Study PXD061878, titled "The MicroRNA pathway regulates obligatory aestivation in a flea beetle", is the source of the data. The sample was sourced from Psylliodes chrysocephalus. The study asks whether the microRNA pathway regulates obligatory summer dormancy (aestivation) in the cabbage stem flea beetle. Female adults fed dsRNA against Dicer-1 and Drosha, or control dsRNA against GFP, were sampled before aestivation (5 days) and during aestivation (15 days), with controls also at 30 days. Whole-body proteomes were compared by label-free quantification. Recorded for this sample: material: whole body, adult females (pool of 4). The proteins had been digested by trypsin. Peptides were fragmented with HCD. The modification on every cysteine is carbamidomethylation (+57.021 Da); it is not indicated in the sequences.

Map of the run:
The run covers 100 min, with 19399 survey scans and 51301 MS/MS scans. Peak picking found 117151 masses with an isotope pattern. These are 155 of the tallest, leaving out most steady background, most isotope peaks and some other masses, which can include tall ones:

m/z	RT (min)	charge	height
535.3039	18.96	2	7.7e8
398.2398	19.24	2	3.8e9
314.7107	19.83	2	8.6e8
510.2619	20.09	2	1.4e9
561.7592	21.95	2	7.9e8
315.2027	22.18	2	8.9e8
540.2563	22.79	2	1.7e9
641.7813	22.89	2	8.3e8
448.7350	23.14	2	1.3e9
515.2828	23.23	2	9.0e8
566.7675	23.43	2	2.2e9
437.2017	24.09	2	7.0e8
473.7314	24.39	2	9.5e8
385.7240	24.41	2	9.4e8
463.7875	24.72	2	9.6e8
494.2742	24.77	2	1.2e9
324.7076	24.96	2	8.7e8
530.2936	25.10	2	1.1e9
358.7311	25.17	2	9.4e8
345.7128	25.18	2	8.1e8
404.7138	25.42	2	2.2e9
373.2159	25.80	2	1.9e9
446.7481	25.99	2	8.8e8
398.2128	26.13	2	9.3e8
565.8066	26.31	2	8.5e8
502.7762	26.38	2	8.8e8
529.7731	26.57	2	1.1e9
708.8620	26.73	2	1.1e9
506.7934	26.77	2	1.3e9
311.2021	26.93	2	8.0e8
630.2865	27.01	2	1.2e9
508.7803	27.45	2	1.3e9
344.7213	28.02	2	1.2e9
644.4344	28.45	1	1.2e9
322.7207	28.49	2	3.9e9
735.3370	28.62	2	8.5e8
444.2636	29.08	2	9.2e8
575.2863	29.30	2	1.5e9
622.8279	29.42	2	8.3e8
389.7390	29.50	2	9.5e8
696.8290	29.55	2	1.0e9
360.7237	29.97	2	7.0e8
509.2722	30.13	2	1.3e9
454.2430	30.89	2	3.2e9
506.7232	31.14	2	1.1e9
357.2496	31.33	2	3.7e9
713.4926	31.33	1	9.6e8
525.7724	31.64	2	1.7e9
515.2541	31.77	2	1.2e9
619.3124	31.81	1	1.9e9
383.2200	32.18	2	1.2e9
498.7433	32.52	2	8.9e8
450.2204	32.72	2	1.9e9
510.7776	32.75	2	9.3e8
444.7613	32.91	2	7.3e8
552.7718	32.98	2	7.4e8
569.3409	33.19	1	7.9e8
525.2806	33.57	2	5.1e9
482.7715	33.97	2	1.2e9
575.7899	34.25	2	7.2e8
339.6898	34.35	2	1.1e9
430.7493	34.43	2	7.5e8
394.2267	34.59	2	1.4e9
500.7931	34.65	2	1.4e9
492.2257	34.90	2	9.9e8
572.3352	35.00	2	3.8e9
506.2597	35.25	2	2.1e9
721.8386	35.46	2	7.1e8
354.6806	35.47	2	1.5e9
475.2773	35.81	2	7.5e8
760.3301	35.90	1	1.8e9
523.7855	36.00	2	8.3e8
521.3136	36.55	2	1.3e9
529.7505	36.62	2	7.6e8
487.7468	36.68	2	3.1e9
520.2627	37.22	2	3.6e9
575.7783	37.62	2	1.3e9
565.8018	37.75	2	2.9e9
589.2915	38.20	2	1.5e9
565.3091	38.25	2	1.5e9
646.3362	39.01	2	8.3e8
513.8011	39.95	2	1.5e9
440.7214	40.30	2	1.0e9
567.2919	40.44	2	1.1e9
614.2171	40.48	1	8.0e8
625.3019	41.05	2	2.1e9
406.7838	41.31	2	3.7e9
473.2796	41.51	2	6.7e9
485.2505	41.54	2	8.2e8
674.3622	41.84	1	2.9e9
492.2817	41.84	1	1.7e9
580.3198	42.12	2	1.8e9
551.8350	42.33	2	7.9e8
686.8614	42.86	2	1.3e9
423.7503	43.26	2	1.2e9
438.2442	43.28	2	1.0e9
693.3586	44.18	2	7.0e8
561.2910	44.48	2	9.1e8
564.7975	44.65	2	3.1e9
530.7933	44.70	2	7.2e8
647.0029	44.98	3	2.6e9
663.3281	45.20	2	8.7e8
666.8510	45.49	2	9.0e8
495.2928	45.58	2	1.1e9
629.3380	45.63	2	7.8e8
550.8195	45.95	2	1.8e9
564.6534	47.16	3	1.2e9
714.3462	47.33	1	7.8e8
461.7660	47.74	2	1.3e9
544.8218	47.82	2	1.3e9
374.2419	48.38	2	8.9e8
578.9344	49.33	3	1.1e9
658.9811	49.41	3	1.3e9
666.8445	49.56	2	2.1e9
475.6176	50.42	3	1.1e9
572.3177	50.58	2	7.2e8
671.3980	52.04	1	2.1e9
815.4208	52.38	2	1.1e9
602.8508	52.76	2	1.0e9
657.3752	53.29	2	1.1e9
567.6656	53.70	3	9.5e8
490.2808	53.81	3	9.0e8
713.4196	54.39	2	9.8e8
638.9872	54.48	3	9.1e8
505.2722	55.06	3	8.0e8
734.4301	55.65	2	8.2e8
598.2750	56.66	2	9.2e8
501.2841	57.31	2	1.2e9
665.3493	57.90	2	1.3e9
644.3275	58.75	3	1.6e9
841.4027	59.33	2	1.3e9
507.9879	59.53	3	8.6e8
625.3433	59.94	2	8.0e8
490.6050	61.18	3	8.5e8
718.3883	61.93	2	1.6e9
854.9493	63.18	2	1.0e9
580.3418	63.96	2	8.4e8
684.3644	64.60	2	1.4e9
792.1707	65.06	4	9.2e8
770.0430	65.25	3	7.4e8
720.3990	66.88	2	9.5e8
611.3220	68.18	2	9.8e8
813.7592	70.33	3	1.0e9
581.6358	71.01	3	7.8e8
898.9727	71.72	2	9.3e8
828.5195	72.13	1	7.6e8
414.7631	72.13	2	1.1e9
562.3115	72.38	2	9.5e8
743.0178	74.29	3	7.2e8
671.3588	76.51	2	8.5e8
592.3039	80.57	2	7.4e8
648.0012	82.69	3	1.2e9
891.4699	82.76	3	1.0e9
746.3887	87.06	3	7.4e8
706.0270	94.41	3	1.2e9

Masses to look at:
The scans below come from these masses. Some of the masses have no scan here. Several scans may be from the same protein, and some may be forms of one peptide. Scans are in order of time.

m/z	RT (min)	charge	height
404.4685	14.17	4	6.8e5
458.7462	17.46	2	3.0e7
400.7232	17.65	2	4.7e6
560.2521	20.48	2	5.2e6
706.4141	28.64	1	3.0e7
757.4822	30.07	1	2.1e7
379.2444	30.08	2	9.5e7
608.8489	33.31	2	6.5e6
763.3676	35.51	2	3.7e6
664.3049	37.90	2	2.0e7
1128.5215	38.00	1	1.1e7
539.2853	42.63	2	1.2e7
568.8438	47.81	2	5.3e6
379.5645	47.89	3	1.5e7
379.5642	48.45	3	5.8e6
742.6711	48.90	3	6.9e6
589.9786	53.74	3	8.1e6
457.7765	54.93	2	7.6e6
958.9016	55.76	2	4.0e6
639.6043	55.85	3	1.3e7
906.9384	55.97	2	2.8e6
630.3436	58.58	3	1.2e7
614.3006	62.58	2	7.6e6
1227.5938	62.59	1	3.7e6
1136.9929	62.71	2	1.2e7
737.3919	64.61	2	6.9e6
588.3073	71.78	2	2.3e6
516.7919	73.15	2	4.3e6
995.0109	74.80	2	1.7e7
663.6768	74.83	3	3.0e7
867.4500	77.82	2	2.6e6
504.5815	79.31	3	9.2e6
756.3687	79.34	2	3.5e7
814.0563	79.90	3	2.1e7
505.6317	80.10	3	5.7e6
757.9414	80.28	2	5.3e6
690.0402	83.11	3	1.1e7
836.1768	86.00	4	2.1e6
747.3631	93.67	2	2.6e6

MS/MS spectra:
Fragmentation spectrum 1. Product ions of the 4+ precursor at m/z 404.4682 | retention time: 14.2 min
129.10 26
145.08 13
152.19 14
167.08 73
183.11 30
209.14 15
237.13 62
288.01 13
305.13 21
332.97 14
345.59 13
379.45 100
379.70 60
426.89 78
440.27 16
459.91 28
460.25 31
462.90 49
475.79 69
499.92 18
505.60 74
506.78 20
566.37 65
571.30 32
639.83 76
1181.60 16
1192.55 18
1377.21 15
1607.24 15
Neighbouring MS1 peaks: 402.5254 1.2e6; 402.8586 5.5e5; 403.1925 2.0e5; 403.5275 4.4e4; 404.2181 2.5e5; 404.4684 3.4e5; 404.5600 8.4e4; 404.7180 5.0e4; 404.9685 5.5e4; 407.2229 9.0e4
Peptide call: VHVHETERPRPEK at M+1
How sure: 0.90
From: NADH dehydrogenase [ubiquinone] 1 alpha subcomplex subunit 8 (PSYICH_LOCUS3389, A0A9P0CPE0)
Peak assignments: y1-H2O 129.10; a2 209.14; b2 237.13; y12^4 379.45; y12^4 13C 379.70; y10^3 426.89; y11^3 459.91; y11^3 13C 460.25; y12^3 505.60; y8^2 506.78; y9^2 571.30; y10^2 639.83

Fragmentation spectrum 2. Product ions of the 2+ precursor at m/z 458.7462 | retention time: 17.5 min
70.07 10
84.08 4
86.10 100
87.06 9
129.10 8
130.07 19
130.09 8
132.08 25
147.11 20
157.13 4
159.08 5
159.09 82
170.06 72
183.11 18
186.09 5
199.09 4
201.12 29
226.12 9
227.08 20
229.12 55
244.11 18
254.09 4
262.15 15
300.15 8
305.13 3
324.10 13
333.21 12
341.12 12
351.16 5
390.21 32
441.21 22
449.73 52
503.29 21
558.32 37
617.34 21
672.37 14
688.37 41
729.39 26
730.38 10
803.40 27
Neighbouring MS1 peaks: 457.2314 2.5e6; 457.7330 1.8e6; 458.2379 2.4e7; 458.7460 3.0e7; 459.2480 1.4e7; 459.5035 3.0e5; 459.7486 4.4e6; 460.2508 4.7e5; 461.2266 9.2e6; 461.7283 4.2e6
Peptide call: LDANLQSR
How sure: 0.99
From: Upstream activation factor subunit spp27 (PSYICH_LOCUS6111, A0A9P0CUJ4)
Peak assignments: imm L/I 86.10; imm N 87.06; a2 201.12; b2 229.12; y2 262.15; b3 300.15; y3 390.21; y4 503.29; y5 617.34; y6 688.37; y7 803.40

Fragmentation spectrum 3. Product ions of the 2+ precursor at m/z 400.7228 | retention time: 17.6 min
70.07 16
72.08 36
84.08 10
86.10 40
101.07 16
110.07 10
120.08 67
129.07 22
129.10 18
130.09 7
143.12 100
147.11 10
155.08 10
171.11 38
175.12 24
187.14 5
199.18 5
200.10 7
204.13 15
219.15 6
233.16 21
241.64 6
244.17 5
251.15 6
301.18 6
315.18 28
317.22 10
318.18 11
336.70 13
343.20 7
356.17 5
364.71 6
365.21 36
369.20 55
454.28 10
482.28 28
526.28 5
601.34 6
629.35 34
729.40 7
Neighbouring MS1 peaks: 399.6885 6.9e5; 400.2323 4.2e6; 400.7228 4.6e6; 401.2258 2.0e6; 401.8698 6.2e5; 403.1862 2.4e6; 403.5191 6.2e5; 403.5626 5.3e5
Peptide call: AGAFHLGK
How sure: 0.99
From: NADH dehydrogenase [ubiquinone] 1 alpha subcomplex subunit 8 (PSYICH_LOCUS3389, A0A9P0CPE0)
Peak assignments: imm K-NH3 84.08; imm L/I 86.10; a2 101.07; imm H 110.07; imm F 120.08; b2 129.07; y1-H2O 129.10; y1-NH3 130.09; y1 147.11; b3 200.10; y2 204.13; y5^2 301.18; y3 317.22; y6^2 336.70; AFH internal 356.17; y7^2 365.21; y4 454.28; y5 601.34; y7 729.40

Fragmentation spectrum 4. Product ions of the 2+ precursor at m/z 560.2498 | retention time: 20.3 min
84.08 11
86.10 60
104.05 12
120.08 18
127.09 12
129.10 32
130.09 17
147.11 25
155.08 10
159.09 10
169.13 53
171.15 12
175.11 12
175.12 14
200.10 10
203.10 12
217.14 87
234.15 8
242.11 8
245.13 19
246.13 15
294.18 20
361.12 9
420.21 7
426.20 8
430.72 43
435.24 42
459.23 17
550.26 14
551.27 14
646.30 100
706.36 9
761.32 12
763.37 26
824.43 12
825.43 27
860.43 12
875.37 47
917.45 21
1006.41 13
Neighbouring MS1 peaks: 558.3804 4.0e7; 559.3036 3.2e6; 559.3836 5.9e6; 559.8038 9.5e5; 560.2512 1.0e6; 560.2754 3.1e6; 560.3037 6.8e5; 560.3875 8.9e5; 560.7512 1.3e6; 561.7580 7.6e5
Peptide call: IMNDPENMR
How sure: 0.99
From: Ubiquilin-like protein (PSYICH_LOCUS4420, A0A9P0GA81)
Peak assignments: imm L/I 86.10; imm M 104.05; a2 217.14; b2 245.13; MND internal 361.12; y3 420.21; y5 646.30; y6 761.32; y7 875.37; y8 1006.41
Further peaks fit a co-eluting peptide: TTGPGGVDPYR (2+, m/z 560.28): b2 203.10; y3 435.24; y6 706.36; y7 763.37; y9 917.45

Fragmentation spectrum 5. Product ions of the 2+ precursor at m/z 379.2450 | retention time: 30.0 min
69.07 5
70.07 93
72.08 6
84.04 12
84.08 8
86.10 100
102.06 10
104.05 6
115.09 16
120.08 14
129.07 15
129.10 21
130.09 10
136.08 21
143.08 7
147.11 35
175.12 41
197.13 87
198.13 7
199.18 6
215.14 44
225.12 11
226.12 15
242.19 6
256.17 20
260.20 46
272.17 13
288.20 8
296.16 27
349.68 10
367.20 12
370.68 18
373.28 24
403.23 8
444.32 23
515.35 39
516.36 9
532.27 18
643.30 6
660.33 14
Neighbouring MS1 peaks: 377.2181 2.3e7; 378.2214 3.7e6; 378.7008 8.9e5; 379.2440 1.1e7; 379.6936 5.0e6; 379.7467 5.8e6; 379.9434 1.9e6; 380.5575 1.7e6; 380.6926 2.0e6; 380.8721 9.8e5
Peptide call: EIAAILK
How sure: 0.95
From: Upstream activation factor subunit spp27 (PSYICH_LOCUS6111, A0A9P0CUJ4)
Peak assignments: imm E-H2O 84.04; imm K-NH3 84.08; imm L/I 86.10; a1 102.06; AA-CO internal 115.09; y1-H2O 129.10; y1-NH3 130.09; AA internal 143.08; y1 147.11; a2 215.14; b2-H2O 225.12; y2-H2O 242.19; IAA internal 256.17; y2 260.20; b3-H2O 296.16; b4-H2O 367.20; y3 373.28; y4 444.32; y5 515.35

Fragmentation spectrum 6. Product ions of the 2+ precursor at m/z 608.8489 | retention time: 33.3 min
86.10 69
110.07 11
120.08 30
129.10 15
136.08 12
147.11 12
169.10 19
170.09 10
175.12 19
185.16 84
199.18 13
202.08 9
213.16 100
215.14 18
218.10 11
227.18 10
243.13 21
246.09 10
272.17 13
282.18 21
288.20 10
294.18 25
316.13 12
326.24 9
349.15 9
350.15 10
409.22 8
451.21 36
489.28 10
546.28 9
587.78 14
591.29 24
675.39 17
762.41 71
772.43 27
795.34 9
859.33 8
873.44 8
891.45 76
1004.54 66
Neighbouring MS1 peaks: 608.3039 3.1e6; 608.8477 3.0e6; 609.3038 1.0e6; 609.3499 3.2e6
Peptide call: VLIESSVNSIR
How sure: 0.99
From: Actin-related protein 2/3 complex subunit 4 (PSYICH_LOCUS10053, A0A9P0D459)
Peak assignments: imm L/I 86.10; y1 175.12; a2 185.16; LI-CO internal 199.18; NS internal 202.08; b2 213.16; IE-CO internal 215.14; LI internal 227.18; IE internal 243.13; y2 288.20; b3 326.24; y4 489.28; y7 762.41; y8-H2O 873.44; y8 891.45; y9 1004.54

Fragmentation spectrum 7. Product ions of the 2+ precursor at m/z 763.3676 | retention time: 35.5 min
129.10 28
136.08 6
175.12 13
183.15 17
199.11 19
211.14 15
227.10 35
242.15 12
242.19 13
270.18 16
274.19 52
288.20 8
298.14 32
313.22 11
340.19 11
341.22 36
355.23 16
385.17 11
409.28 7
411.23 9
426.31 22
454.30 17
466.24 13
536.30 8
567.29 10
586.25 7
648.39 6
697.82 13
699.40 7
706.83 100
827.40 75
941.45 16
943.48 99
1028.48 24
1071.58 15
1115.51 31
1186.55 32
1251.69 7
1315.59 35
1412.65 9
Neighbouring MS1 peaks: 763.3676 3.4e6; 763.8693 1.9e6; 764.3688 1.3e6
Peptide call: IPEASSNPYTSFGR
How sure: 0.99
From: Ubiquilin-like protein (PSYICH_LOCUS4420, A0A9P0GA81)
Peak assignments: imm Y 136.08; y1 175.12; a2 183.15; PE-CO internal 199.11; b2 211.14; PE internal 227.10; PEA internal 298.14; b3 340.19; PEAS internal 385.17; b4 411.23; y4 466.24; y5 567.29; PEASSN internal 586.25; y13-H2O^2 697.82; y13^2 706.83; y7 827.40; y8 941.45; y9 1028.48; y10 1115.51; y11 1186.55; y12 1315.59; y13 1412.65

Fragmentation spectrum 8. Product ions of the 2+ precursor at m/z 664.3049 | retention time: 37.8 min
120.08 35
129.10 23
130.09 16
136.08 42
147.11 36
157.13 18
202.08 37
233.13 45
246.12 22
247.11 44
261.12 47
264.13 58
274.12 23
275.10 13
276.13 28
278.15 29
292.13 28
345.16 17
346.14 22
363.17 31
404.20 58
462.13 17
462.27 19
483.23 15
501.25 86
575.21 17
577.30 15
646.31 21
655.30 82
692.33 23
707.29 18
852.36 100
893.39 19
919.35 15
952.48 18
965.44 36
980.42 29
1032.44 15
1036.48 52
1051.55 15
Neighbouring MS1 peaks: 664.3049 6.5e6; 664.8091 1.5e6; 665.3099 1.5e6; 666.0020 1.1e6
Peptide call: QYAICDDALMK
How sure: 0.99
From: Upstream activation factor subunit spp27 (PSYICH_LOCUS6111, A0A9P0CUJ4)
Peak assignments: y1-H2O 129.10; y1-NH3 130.09; imm Y 136.08; y1 147.11; y2-NH3 261.12; a2 264.13; b2-H2O 274.12; b2-NH3 275.10; y2 278.15; b2 292.13; b3-H2O 345.16; b3-NH3 346.14; b3 363.17; CDDA internal 462.13; y4 462.27; y8^2 483.23; y5 577.30; prec-H2O^2 655.30; y6 692.33; y7 852.36; y8 965.44; b9-H2O 1032.44; y9 1036.48

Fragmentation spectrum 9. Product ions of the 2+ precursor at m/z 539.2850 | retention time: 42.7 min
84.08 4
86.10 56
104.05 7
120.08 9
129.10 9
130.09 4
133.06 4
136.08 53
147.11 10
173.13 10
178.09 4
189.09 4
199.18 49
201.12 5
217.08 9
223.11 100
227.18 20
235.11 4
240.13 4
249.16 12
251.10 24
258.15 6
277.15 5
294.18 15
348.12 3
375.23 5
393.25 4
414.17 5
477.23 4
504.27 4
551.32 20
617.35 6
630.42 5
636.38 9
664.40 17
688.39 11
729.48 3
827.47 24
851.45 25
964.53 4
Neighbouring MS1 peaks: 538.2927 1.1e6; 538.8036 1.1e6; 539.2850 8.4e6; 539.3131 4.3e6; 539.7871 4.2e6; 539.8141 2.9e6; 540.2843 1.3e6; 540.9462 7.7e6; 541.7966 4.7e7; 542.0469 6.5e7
Peptide call: SYYIGTVFK
How sure: 0.99
From: C-type lectin domain-containing protein (PSYICH_LOCUS13398, A0A9P0D610)
Peak assignments: imm K-NH3 84.08; imm L/I 86.10; imm F 120.08; y1-H2O 129.10; y1-NH3 130.09; imm Y 136.08; y1 147.11; TV-CO internal 173.13; TV internal 201.12; a2 223.11; GTV-H2O internal 240.13; b2 251.10; GTV internal 258.15; y2-NH3 277.15; y2 294.18; y3 393.25; b3 414.17; y5 551.32; y6 664.40; y7 827.47

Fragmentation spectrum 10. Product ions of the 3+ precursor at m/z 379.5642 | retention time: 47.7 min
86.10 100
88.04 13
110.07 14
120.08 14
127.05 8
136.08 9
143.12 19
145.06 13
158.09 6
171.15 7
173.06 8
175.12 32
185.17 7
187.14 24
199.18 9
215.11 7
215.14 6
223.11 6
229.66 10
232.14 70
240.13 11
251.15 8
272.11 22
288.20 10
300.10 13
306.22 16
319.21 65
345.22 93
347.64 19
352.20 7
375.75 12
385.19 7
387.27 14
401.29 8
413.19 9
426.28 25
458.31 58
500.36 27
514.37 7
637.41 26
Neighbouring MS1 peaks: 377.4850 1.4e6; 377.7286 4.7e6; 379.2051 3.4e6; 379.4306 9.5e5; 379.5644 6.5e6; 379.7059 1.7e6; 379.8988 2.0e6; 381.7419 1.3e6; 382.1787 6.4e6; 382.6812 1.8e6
Peptide call: DGLTIHLVIR
How sure: 0.99
From: Ubiquilin-like protein (PSYICH_LOCUS4420, A0A9P0GA81)
Peak assignments: imm L/I 86.10; a1 88.04; imm H 110.07; a2 145.06; y1-NH3 158.09; b2 173.06; y1 175.12; LT-CO internal 187.14; LT internal 215.14; IH internal 251.15; y2 288.20; y5^2 319.21; TIH internal 352.20; y6^2 375.75; y3 387.27; y7^2 426.28; y4 500.36; y5 637.41

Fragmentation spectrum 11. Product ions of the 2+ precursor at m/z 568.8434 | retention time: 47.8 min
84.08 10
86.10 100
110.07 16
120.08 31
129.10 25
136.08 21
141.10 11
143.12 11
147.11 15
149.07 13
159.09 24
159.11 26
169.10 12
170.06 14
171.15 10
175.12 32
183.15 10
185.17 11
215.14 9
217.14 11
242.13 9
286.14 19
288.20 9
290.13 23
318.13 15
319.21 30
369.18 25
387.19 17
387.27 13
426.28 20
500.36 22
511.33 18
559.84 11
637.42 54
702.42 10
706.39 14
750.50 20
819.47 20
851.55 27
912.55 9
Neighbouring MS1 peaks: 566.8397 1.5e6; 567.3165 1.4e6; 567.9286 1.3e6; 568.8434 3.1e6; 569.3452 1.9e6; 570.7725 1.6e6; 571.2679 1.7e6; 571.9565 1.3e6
The same neutral mass as scan 10, at another charge and at about the same time. The peaks in common include scan 10's y1, y2, y3, y4, y5, y5^2 and y7^2.
Peptide call: DGLTIHLVIR
How sure: 0.99
From: Ubiquilin-like protein (PSYICH_LOCUS4420, A0A9P0GA81)
Peak assignments: imm L/I 86.10; imm H 110.07; y1 175.12; LT internal 215.14; b3 286.14; y2 288.20; y5^2 319.21; b4-H2O 369.18; b4 387.19; y3 387.27; y7^2 426.28; y4 500.36; y9^2 511.33; prec-H2O^2 559.84; y5 637.42; y6 750.50; y7 851.55

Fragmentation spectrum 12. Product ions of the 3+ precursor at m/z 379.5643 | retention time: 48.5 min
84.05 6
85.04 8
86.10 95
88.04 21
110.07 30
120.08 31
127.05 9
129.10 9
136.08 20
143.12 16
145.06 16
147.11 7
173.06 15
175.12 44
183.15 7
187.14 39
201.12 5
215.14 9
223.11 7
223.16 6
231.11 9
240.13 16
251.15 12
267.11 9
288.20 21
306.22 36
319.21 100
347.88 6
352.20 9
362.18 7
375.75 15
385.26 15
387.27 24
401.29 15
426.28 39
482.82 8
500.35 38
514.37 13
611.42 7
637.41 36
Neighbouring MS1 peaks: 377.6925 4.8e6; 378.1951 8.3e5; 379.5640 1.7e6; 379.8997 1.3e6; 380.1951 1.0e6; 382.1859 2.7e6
Same precursor as scan 10. Recurring here: that scan's y1, y2, y3, y4, y5, y5^2, y6^2 and y7^2.
Peptide call: DGLTIHLVIR
How sure: 0.99
From: Ubiquilin-like protein (PSYICH_LOCUS4420, A0A9P0GA81)
Peak assignments: imm L/I 86.10; a1 88.04; imm H 110.07; a2 145.06; b2 173.06; y1 175.12; LT-CO internal 187.14; LT internal 215.14; IH-CO internal 223.16; IH internal 251.15; y2 288.20; y5^2 319.21; TIH internal 352.20; y6^2 375.75; y3 387.27; y7^2 426.28; y8^2 482.82; y4 500.35; y5 637.41

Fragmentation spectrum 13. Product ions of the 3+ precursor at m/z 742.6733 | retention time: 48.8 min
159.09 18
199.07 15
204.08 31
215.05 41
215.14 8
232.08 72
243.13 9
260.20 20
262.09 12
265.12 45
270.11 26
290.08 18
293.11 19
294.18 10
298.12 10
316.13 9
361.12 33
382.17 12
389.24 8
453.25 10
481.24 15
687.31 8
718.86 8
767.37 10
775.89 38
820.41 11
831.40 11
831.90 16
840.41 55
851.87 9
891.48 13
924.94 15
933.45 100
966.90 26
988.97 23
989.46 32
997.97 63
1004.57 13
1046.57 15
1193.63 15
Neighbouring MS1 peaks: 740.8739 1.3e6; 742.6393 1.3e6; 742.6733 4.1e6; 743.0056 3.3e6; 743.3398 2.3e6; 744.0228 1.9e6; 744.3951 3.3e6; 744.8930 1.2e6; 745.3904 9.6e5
Peptide call: ACEWENNEFILCRDELK
How sure: 0.99
From: NADH dehydrogenase [ubiquinone] 1 alpha subcomplex subunit 8 (PSYICH_LOCUS3389, A0A9P0CPE0)
Peak assignments: imm W 159.09; a2 204.08; EL-CO internal 215.14; b2 232.08; EL internal 243.13; y2 260.20; CE-CO internal 262.09; CE internal 290.08; EW-H2O internal 298.12; EW internal 316.13; b3 361.12; y3 389.24; y11^2 718.86; y12-NH3^2 767.37; y12^2 775.89; y13-H2O^2 831.40; y13-NH3^2 831.90; y13^2 840.41; y14-NH3^2 924.94; y14^2 933.45; y15-H2O^2 988.97; y15-NH3^2 989.46; y15^2 997.97; y8 1046.57; y9 1193.63

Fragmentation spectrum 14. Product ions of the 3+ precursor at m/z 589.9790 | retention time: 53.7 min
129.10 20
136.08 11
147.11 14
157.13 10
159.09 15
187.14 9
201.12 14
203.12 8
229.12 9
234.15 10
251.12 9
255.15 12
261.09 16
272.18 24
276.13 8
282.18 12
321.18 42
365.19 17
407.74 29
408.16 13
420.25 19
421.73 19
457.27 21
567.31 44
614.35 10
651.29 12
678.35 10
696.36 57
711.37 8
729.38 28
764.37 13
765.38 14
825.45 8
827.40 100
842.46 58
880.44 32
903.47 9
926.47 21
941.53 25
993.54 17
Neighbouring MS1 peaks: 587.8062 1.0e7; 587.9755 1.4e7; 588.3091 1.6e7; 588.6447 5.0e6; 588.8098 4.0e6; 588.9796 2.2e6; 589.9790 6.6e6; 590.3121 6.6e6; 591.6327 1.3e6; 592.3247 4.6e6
Peptide call: KKEIDDLVMEFVSSK
How sure: 0.99
From: Upstream activation factor subunit spp27 (PSYICH_LOCUS6111, A0A9P0CUJ4)
Peak assignments: b2^2 129.10; y1 147.11; ID-CO internal 201.12; ID internal 229.12; y2 234.15; ME internal 261.09; y3 321.18; b6^2 365.19; MEF internal 408.16; y4 420.25; b7^2 421.73; y5 567.31; b5 614.35; y6-H2O 678.35; y6 696.36; b6-H2O 711.37; b6 729.38; y7 827.40; b7 842.46; y8 926.47; b8 941.53

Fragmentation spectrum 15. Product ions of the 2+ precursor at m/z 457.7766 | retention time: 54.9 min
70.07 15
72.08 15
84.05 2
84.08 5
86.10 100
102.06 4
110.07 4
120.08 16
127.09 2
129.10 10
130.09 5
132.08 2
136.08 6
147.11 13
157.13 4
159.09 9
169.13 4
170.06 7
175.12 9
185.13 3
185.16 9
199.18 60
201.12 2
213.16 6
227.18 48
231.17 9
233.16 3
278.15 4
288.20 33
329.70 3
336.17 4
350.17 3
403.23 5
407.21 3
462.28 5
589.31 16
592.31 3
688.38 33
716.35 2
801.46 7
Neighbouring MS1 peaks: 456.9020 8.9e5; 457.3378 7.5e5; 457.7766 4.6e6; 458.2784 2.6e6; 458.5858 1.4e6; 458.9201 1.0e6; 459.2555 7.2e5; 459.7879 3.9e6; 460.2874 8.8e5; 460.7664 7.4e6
Peptide call: ILVWDLR
How sure: 0.99
From: Mitotic checkpoint protein BUB3 (PSYICH_LOCUS14669, A0A9P0D4H2)
Peak assignments: imm V 72.08; imm L/I 86.10; imm W 159.09; y1 175.12; LV-CO internal 185.16; a2 199.18; LV internal 213.16; b2 227.18; y2 288.20; y3 403.23; y4 589.31; y5 688.38; y6 801.46

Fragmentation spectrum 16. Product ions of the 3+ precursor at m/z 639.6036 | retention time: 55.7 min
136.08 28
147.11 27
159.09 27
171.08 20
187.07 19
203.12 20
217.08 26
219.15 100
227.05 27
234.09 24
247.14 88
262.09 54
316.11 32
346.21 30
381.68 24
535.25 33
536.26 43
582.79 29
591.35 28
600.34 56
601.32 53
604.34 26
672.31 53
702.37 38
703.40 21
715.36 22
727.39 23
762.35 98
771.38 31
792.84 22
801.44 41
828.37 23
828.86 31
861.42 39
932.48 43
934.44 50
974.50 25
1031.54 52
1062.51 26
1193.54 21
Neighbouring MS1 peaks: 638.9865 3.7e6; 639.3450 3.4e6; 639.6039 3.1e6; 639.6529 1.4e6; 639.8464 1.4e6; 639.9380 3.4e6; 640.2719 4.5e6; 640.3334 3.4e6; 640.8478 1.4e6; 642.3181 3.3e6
Peptide call: TCADEFMQYVHCLDK
How sure: 0.99
From: NADH dehydrogenase [ubiquinone] 1 alpha subcomplex subunit 8 (PSYICH_LOCUS3389, A0A9P0CPE0)
Peak assignments: imm Y 136.08; y1 147.11; a2 234.09; b2 262.09; ADE internal 316.11; y4 535.25; y5 672.31; y6 771.38; y12^2 792.84; y13^2 828.37; y13^2 13C 828.86; y7 934.44; y8 1062.51; y9 1193.54

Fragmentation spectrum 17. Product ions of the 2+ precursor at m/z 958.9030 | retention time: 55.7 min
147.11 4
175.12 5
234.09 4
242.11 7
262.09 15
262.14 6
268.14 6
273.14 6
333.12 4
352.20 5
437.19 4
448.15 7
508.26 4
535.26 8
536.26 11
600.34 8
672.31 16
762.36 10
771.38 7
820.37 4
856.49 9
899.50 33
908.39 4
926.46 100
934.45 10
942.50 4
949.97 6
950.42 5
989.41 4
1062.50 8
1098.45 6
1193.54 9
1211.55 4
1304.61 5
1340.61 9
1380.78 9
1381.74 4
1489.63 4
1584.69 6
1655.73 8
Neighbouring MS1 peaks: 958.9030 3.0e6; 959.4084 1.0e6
Same neutral mass as scan 16, in a different charge state and at about the same time. The peaks in common include that scan's b2, y1, y4, y5, y6, y7, y8 and y9.
Peptide call: TCADEFMQYVHCLDK
How sure: 0.99
From: NADH dehydrogenase [ubiquinone] 1 alpha subcomplex subunit 8 (PSYICH_LOCUS3389, A0A9P0CPE0)
Peak assignments: y1 147.11; a2 234.09; b2 262.09; y2 262.14; b3 333.12; b4 448.15; y4 535.26; y5 672.31; y6 771.38; y14^2 908.39; y7 934.45; y8 1062.50; y9 1193.54; y10 1340.61; y12 1584.69; y13 1655.73

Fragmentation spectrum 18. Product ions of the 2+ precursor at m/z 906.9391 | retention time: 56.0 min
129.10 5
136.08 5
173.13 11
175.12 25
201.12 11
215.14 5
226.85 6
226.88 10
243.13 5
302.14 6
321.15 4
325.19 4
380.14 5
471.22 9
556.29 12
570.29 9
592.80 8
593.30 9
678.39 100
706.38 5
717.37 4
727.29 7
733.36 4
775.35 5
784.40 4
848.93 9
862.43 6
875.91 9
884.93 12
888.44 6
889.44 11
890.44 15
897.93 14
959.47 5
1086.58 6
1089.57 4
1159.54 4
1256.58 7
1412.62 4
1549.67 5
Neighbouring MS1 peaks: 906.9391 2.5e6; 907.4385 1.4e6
Peptide call: DNLGLDRPPYDYFAR at M+1
How sure: 0.90
From: NADH dehydrogenase [ubiquinone] 1 alpha subcomplex subunit 8 (PSYICH_LOCUS3389, A0A9P0CPE0)
Peak assignments: imm Y 136.08; y1 175.12; y4 556.29; y9^2 592.80; y9^2 13C 593.30; b13-NH3^2 775.35; b7 784.40; y14^2 848.93; prec-NH3^2 897.93

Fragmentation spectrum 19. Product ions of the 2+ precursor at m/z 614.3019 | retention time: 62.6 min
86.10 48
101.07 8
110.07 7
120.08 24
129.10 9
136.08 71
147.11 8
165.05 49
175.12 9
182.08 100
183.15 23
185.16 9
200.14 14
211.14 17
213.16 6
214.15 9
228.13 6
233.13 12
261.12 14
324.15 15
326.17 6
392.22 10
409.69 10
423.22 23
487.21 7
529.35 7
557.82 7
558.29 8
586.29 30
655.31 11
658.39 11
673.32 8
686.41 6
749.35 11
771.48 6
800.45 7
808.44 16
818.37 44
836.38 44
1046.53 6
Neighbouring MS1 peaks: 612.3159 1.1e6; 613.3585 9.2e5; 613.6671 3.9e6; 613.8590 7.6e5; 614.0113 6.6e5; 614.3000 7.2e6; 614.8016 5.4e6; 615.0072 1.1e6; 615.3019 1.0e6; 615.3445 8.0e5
Peptide call: YPPEVYSPIY
How sure: 0.99
From: DRBM domain-containing protein (PSYICH_LOCUS13007, A0A9P0D1H4)
Peak assignments: imm L/I 86.10; imm Y 136.08; y1 182.08; PI-CO internal 183.15; PI internal 211.14; a2 233.13; b2 261.12; PPE internal 324.15; PEV internal 326.17; y3 392.22; PPEV internal 423.22; b4 487.21; a5 558.29; b5 586.29; PPEVYS internal 673.32; b6 749.35; b7-H2O 818.37; b7 836.38; b9 1046.53

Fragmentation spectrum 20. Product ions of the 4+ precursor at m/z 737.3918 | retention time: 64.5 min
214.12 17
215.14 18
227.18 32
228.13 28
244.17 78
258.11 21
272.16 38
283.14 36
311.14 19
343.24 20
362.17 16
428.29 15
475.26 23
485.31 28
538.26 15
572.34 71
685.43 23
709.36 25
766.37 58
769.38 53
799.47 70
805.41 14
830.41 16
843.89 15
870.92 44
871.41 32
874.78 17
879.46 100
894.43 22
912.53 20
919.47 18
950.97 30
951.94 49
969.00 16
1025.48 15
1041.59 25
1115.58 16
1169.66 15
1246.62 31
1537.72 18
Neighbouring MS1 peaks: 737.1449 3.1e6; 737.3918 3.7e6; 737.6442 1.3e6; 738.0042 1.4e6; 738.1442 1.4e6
Peptide call: GITHEVELPTEEQLTVQEINLSGPALK at M+1
How sure: 0.85
Could also be: something unlisted [0.15]
From: NADH dehydrogenase [ubiquinone] 1 alpha subcomplex subunit 8 (PSYICH_LOCUS3389, A0A9P0CPE0)
Peak assignments: IT internal 215.14; VQ internal 228.13; a3 244.17; EQ internal 258.11; b3 272.16; y4 428.29; y5 485.31; b5 538.26; y6 572.34; y7 685.43; b7 766.37; y8 799.47; b15-H2O^2 830.41; b8 879.46; y10 1041.59; y11 1169.66

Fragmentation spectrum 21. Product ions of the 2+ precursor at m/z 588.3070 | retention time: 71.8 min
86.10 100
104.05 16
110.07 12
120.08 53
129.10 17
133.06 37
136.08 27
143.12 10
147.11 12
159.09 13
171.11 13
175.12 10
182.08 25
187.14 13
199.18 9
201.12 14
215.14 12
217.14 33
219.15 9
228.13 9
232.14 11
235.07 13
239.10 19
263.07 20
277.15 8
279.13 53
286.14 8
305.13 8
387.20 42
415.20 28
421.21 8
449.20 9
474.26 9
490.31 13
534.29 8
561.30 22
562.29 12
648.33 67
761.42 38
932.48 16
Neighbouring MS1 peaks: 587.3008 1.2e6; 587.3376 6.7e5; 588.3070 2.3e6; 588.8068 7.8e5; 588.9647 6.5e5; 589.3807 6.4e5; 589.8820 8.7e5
Peptide call: [Gln->pyro-Glu]-QGFVLSSIEGR
How sure: 0.99
From: Mitotic checkpoint protein BUB3 (PSYICH_LOCUS14669, A0A9P0D4H2)
Peak assignments: imm L/I 86.10; imm F 120.08; y1 175.12; y2 232.14; a4 387.20; b4 415.20; y4 474.26; y5 561.30; y6 648.33; y7 761.42

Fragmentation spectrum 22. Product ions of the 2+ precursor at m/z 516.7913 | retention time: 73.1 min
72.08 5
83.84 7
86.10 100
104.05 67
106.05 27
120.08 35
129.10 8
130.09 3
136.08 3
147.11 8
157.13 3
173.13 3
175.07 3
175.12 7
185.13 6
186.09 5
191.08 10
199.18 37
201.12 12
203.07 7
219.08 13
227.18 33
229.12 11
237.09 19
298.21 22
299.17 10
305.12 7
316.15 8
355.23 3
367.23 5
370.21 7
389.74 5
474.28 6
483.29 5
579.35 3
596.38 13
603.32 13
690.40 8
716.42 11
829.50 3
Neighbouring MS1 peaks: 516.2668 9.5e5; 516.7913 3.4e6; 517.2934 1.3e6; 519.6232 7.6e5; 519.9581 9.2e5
Peptide call: LLALGQLSMS
How sure: 0.99
From: Ubiquilin-like protein (PSYICH_LOCUS4420, A0A9P0GA81)
Peak assignments: imm L/I 86.10; imm M 104.05; y1 106.05; LA-CO internal 157.13; LS-CO internal 173.13; LA internal 185.13; GQ internal 186.09; a2 199.18; LS internal 201.12; y2-H2O 219.08; b2 227.18; y2 237.09; b3 298.21; LGQ internal 299.17; LALG internal 355.23; ALGQ internal 370.21; b6-NH3 579.35; b6 596.38

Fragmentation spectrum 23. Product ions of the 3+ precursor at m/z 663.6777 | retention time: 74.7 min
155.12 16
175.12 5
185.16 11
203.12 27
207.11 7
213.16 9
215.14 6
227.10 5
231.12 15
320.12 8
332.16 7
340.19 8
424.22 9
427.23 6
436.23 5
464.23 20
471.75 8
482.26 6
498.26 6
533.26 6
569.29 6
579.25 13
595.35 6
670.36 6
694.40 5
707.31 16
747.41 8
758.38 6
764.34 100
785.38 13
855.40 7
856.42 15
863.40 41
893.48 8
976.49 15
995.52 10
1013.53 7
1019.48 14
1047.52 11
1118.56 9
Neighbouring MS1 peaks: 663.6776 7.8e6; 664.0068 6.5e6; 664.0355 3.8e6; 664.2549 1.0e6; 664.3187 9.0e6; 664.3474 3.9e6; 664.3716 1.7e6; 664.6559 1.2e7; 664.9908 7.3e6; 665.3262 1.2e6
Peptide call: VMTLSPELAALVGQDSMAR
How sure: 0.99
From: Upstream activation factor subunit spp27 (PSYICH_LOCUS6111, A0A9P0CUJ4)
Peak assignments: y1 175.12; LV-CO internal 185.16; a2 203.12; LV internal 213.16; TL internal 215.14; PE internal 227.10; b2 231.12; b3 332.16; PEL internal 340.19; y4 464.23; PELAA internal 482.26; y5 579.25; PELAAL internal 595.35; y6 707.31; b7 758.38; y7 764.34; y8 863.40; y9 976.49; b10-H2O 995.52; b10 1013.53; y10 1047.52; y11 1118.56
Further peaks fit a co-eluting peptide: NGPVEGAFTVYADFVNYK (3+, m/z 664.32): y3 424.22; y5 670.36; y6 785.38; y7 856.42; y8 1019.48

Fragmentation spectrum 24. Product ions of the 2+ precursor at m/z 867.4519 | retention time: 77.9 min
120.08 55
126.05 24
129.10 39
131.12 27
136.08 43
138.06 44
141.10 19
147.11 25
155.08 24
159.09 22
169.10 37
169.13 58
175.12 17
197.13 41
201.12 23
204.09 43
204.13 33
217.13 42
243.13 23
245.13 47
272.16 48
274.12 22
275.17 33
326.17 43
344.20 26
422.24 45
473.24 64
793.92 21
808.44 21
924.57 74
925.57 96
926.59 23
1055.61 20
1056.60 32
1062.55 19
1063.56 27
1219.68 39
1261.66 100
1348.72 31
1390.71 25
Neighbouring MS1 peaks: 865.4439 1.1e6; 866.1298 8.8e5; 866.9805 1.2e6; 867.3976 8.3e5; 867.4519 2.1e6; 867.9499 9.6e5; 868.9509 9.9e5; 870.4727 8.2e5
Peptide call: FPVEPDQLCLIFAGK
How sure: 0.99
From: Ubiquilin-like protein (PSYICH_LOCUS4420, A0A9P0GA81)
Peak assignments: imm F 120.08; y1-H2O 129.10; y1 147.11; y2 204.13; a2 217.13; b2 245.13; y3 275.17; PVE internal 326.17; b3 344.20; y4 422.24; b4 473.24; y14^2 793.92; y7 808.44; y11 1261.66; y12 1390.71

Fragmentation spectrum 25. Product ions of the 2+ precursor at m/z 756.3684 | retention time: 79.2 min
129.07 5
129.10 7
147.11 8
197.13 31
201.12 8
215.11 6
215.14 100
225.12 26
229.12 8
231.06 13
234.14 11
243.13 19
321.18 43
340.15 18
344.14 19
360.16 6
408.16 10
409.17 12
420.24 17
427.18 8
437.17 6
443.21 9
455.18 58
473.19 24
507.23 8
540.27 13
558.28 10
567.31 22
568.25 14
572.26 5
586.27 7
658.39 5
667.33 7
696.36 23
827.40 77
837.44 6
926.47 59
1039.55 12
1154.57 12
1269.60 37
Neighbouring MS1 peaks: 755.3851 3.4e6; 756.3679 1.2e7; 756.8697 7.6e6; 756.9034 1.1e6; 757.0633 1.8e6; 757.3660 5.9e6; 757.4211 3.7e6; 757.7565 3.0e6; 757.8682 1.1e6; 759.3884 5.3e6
Against scan 14, this peptide measures about 256.19 Da lighter. Shared peaks include scan 14's y1, y2, y3, y4, y5, y6, y7 and y8. Moved by the same mass: scan 14's b6 to 473.19 (b4 here), b7 to 586.27 (b5 here).
Peptide call: EIDDLVMEFVSSK
How sure: 0.99
From: Upstream activation factor subunit spp27 (PSYICH_LOCUS6111, A0A9P0CUJ4)
Peak assignments: y1-H2O 129.10; y1 147.11; ID-CO internal 201.12; a2 215.14; b2-H2O 225.12; ID internal 229.12; DD internal 231.06; y2 234.14; b2 243.13; y3 321.18; b3-H2O 340.15; IDD internal 344.14; VME internal 360.16; MEF internal 408.16; y4 420.24; DDLV internal 443.21; b4-H2O 455.18; b4 473.19; VMEF internal 507.23; a5 558.28; y5 567.31; b5 586.27; b6-H2O 667.33; y6 696.36; y7 827.40; y8 926.47; y9 1039.55; y10 1154.57; y11 1269.60

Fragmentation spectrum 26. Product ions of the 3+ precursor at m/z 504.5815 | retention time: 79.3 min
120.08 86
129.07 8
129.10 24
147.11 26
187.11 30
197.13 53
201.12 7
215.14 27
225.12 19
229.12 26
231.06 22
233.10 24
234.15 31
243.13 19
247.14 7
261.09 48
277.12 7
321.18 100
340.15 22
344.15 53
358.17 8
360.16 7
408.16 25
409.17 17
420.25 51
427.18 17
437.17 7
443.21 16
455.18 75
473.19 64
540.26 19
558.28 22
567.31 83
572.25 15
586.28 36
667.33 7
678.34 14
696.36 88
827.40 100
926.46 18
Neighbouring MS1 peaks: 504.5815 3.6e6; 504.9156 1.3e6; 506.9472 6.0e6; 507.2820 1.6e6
Same neutral mass as scan 25, at another charge and at about the same time. The peaks in common include scan 25's y1, y2, y3, y4, y5, y6, y7 and y8.
Peptide call: EIDDLVMEFVSSK
How sure: 0.99
From: Upstream activation factor subunit spp27 (PSYICH_LOCUS6111, A0A9P0CUJ4)
Peak assignments: imm F 120.08; y1-H2O 129.10; y1 147.11; VS internal 187.11; ID-CO internal 201.12; a2 215.14; b2-H2O 225.12; ID internal 229.12; DD internal 231.06; ME-CO internal 233.10; y2 234.15; b2 243.13; FV internal 247.14; ME internal 261.09; EF internal 277.12; y3 321.18; b3-H2O 340.15; IDD internal 344.15; b3 358.17; VME internal 360.16; MEF internal 408.16; y4 420.25; DDLV internal 443.21; b4-H2O 455.18; b4 473.19; a5 558.28; y5 567.31; b5 586.28; b6-H2O 667.33; y6-H2O 678.34; y6 696.36; y7 827.40; y8 926.46

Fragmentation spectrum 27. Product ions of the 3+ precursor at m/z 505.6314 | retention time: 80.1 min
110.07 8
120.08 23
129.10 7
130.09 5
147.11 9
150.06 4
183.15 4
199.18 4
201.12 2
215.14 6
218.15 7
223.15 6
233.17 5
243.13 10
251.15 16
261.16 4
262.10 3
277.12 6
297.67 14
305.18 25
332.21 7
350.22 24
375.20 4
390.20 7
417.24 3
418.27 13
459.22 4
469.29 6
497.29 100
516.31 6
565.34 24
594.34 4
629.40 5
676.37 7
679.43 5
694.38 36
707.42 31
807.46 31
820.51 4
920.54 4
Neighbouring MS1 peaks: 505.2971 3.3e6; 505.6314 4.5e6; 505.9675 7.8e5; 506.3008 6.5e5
Peptide call: HLVFPLLEFLSAK at M+1
How sure: 0.90
From: Eukaryotic translation initiation factor 3 subunit E (PSYICH_LOCUS14925, A0A9P0D885)
Peak assignments: imm H 110.07; imm F 120.08; y1-H2O 129.10; y1-NH3 130.09; y1 147.11; y2-NH3 201.12; LE-CO internal 215.14; y2 218.15; a2 223.15; FL-CO internal 233.17; LE internal 243.13; b2 251.15; FL internal 261.16; EF internal 277.12; b5^2 297.67; y3 305.18; b3-H2O 332.21; b3 350.22; LEF internal 390.20; y4 418.27; a4 469.29; b4 497.29; y5 565.34; b5 594.34; y6-H2O 676.37; a6 679.43; y6 694.38; b6 707.42; y7 807.46; b7 820.51; y8 920.54

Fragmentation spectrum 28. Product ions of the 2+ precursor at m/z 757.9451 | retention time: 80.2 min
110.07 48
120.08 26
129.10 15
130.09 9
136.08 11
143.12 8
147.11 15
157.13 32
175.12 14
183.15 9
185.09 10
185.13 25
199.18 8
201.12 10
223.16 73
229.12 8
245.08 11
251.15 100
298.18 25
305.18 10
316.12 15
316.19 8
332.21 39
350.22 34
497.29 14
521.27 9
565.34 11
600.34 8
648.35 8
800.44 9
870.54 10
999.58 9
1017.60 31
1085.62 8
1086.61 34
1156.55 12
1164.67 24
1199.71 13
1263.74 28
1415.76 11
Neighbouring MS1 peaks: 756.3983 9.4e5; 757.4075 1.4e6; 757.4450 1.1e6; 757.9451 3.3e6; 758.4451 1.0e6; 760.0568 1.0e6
Peptide call: TTLLSELQIVLER
How sure: 0.90
From: Uncharacterized protein (PSYICH_LOCUS2566, A0A9P0CGW2)
Peak assignments: y1 175.12; b2-H2O 185.09; b3-H2O 298.18; b3 316.19; y7 870.54; b9 999.58; y9 1086.61; y10 1199.71
Further peaks fit a co-eluting peptide: HLVFPLLEFLSAK (2+, m/z 757.44): y1 147.11; b2 251.15; y3 305.18; b3 350.22; b4 497.29; y5 565.34

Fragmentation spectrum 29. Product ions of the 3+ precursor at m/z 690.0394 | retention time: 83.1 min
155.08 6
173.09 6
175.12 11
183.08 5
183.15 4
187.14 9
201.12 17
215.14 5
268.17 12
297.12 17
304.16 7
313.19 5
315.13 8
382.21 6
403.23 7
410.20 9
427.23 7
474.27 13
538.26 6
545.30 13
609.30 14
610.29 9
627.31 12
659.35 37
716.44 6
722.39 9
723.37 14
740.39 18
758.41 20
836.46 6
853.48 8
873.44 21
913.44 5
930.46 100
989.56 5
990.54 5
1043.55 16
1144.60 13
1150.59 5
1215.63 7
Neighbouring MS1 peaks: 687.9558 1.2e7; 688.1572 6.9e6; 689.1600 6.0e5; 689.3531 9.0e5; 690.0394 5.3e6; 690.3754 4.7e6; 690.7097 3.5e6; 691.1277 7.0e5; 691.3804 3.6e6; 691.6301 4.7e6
Peptide call: EANLQALIATLGDVNAAVER
How sure: 0.99
From: Ubiquilin-like protein (PSYICH_LOCUS4420, A0A9P0GA81)
Peak assignments: a2 173.09; y1 175.12; b2-H2O 183.08; TL-CO internal 187.14; TL internal 215.14; b3-H2O 297.12; y2 304.16; LQA internal 313.19; b3 315.13; y3 403.23; b4-H2O 410.20; y4 474.27; b5-H2O 538.26; y5 545.30; b6-H2O 609.30; b6-NH3 610.29; b6 627.31; y6 659.35; b7-H2O 722.39; b7-NH3 723.37; b7 740.39; y7 758.41; b8-NH3 836.46; b8 853.48; y8 873.44; y9-NH3 913.44; y9 930.46; y10 1043.55; y11 1144.60; y12 1215.63

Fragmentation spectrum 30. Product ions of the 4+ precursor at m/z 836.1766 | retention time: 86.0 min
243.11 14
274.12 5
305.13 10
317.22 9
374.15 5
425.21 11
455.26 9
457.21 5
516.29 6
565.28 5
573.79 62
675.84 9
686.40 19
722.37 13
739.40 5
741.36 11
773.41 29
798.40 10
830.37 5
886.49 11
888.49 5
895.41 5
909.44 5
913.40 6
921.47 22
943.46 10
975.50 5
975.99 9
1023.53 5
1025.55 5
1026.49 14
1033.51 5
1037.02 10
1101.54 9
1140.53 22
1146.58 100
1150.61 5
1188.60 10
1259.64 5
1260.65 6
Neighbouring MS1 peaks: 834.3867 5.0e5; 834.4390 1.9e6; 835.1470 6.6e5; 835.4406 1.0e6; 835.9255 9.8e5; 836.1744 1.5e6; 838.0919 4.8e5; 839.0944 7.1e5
Peptide call: KMPDNPETINPLMLINQMLPQAQFEEIGK at M+2
How sure: 0.90
From: DRBM domain-containing protein (PSYICH_LOCUS13007, A0A9P0D1H4)
Peak assignments: NQ internal 243.11; y3 317.22; NQM internal 374.15; PQAQ internal 425.21; PLML internal 455.26; b8^2 457.21; y10-NH3^2 565.28; y10^2 573.79; b12^2 675.84; y6 722.37; b13^2 741.36; b8-H2O 895.41; b8 913.40; y8 921.47; b17^2 975.50; b17^2 13C 975.99; b9 1026.49; b10 1140.53; y10 1146.58; y11 1259.64; y11 13C 1260.65

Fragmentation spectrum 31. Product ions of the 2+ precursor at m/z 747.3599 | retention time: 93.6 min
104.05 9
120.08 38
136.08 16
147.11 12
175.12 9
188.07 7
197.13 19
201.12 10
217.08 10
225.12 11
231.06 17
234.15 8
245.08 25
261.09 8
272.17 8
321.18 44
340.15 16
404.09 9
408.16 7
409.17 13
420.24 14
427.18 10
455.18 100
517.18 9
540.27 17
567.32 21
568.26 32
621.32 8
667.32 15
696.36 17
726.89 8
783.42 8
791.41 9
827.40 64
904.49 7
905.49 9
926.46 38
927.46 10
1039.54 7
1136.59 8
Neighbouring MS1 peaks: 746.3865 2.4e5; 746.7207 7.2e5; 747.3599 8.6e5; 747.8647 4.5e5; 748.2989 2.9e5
Peptide call: EIDD[Dehydrated]LVMEFVSSK
How sure: 0.40
Could also be: EID[Dehydrated]DLVMEFVSSK [0.40]; E[Dehydrated]IDDLVMEFVSSK [0.05]
These differ only in where the modification sits.
From: Upstream activation factor subunit spp27 (PSYICH_LOCUS6111, A0A9P0CUJ4)
Peak assignments for the leading candidate: imm M 104.05; imm F 120.08; y1 147.11; b2-H2O 225.12; y2 234.15; ME internal 261.09; y3 321.18; b3-H2O 340.15; MEF internal 408.16; y4 420.24; a4 427.18; b4 455.18; a5 540.27; y5 567.32; b5 568.26; b6 667.32; y6 696.36; y7 827.40; y8 926.46; y9 1039.54

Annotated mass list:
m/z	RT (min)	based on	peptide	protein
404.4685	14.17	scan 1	VHVHETERPRPEK at M+1	NADH dehydrogenase [ubiquinone] 1 alpha subcomplex subunit 8 (A0A9P0CPE0)
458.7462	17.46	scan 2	LDANLQSR	Upstream activation factor subunit spp27 (A0A9P0CUJ4)
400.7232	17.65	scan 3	AGAFHLGK	NADH dehydrogenase [ubiquinone] 1 alpha subcomplex subunit 8 (A0A9P0CPE0)
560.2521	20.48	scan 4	IMNDPENMR	Ubiquilin-like protein (A0A9P0GA81)
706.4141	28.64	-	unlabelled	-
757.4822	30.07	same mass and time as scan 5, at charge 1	EIAAILK	Upstream activation factor subunit spp27 (A0A9P0CUJ4)
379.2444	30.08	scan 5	EIAAILK	Upstream activation factor subunit spp27 (A0A9P0CUJ4)
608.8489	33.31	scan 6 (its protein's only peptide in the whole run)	VLIESSVNSIR	Actin-related protein 2/3 complex subunit 4 (A0A9P0D459) (rests on one peptide)
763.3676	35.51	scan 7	IPEASSNPYTSFGR	Ubiquilin-like protein (A0A9P0GA81)
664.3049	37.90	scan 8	QYAICDDALMK	Upstream activation factor subunit spp27 (A0A9P0CUJ4)
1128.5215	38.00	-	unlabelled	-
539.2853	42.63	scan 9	SYYIGTVFK	C-type lectin domain-containing protein (A0A9P0D610)
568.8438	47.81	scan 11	DGLTIHLVIR	Ubiquilin-like protein (A0A9P0GA81)
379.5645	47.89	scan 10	DGLTIHLVIR	Ubiquilin-like protein (A0A9P0GA81)
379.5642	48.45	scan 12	DGLTIHLVIR	Ubiquilin-like protein (A0A9P0GA81)
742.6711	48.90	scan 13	ACEWENNEFILCRDELK	NADH dehydrogenase [ubiquinone] 1 alpha subcomplex subunit 8 (A0A9P0CPE0)
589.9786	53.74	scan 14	KKEIDDLVMEFVSSK	Upstream activation factor subunit spp27 (A0A9P0CUJ4)
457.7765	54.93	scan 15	ILVWDLR	Mitotic checkpoint protein BUB3 (A0A9P0D4H2)
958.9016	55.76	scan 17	TCADEFMQYVHCLDK	NADH dehydrogenase [ubiquinone] 1 alpha subcomplex subunit 8 (A0A9P0CPE0)
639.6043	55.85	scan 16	TCADEFMQYVHCLDK	NADH dehydrogenase [ubiquinone] 1 alpha subcomplex subunit 8 (A0A9P0CPE0)
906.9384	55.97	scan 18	DNLGLDRPPYDYFAR at M+1	NADH dehydrogenase [ubiquinone] 1 alpha subcomplex subunit 8 (A0A9P0CPE0)
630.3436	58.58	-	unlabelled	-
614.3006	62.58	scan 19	YPPEVYSPIY	DRBM domain-containing protein (A0A9P0D1H4)
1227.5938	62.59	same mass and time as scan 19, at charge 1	YPPEVYSPIY	DRBM domain-containing protein (A0A9P0D1H4)
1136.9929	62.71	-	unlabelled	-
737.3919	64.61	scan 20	GITHEVELPTEEQLTVQEINLSGPALK at M+1	NADH dehydrogenase [ubiquinone] 1 alpha subcomplex subunit 8 (A0A9P0CPE0)
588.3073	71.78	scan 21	[Gln->pyro-Glu]-QGFVLSSIEGR	Mitotic checkpoint protein BUB3 (A0A9P0D4H2)
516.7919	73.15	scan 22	LLALGQLSMS	Ubiquilin-like protein (A0A9P0GA81)
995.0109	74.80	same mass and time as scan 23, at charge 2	VMTLSPELAALVGQDSMAR	Upstream activation factor subunit spp27 (A0A9P0CUJ4)
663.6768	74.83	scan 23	VMTLSPELAALVGQDSMAR	Upstream activation factor subunit spp27 (A0A9P0CUJ4)
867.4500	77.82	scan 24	FPVEPDQLCLIFAGK	Ubiquilin-like protein (A0A9P0GA81)
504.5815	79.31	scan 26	EIDDLVMEFVSSK	Upstream activation factor subunit spp27 (A0A9P0CUJ4)
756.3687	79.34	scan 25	EIDDLVMEFVSSK	Upstream activation factor subunit spp27 (A0A9P0CUJ4)
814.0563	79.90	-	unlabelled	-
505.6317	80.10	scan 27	HLVFPLLEFLSAK at M+1	Eukaryotic translation initiation factor 3 subunit E (A0A9P0D885)
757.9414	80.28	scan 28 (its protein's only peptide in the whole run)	TTLLSELQIVLER	Uncharacterized protein (A0A9P0CGW2) (rests on one peptide)
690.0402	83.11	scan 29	EANLQALIATLGDVNAAVER	Ubiquilin-like protein (A0A9P0GA81)
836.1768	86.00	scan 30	KMPDNPETINPLMLINQMLPQAQFEEIGK at M+2	DRBM domain-containing protein (A0A9P0D1H4)
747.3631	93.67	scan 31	EIDD[Dehydrated]LVMEFVSSK (site uncertain)	Upstream activation factor subunit spp27 (A0A9P0CUJ4)

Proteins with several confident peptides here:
- Scans 1, 3, 13, 16, 17, 18 and 20: 6 peptides of NADH dehydrogenase [ubiquinone] 1 alpha subcomplex subunit 8 (PSYICH_LOCUS3389, A0A9P0CPE0). These scans cover residues 2-53, 79-93 and 116-143 of its 175 residues.
- Scans 2, 5, 8, 14, 23, 25, 26 and 31: 6 peptides of Upstream activation factor subunit spp27 (PSYICH_LOCUS6111, A0A9P0CUJ4). These scans cover residues 12-18, 38-60, 183-201 and 224-234 of its 256 residues.
- Scans 4, 7, 10, 11, 12, 22, 24 and 29: 6 peptides of Ubiquilin-like protein (PSYICH_LOCUS4420, A0A9P0GA81). These scans cover residues 63-77, 92-101, 118-131, 189-197 and 542-571 of its 571 residues.
- Scans 15 and 21: 2 peptides of Mitotic checkpoint protein BUB3 (PSYICH_LOCUS14669, A0A9P0D4H2). These scans cover residues 159-165 and 192-202 of its 330 residues.
- Scans 19 and 30: 2 peptides of DRBM domain-containing protein (PSYICH_LOCUS13007, A0A9P0D1H4). These scans cover residues 345-373 and 420-429 of its 429 residues.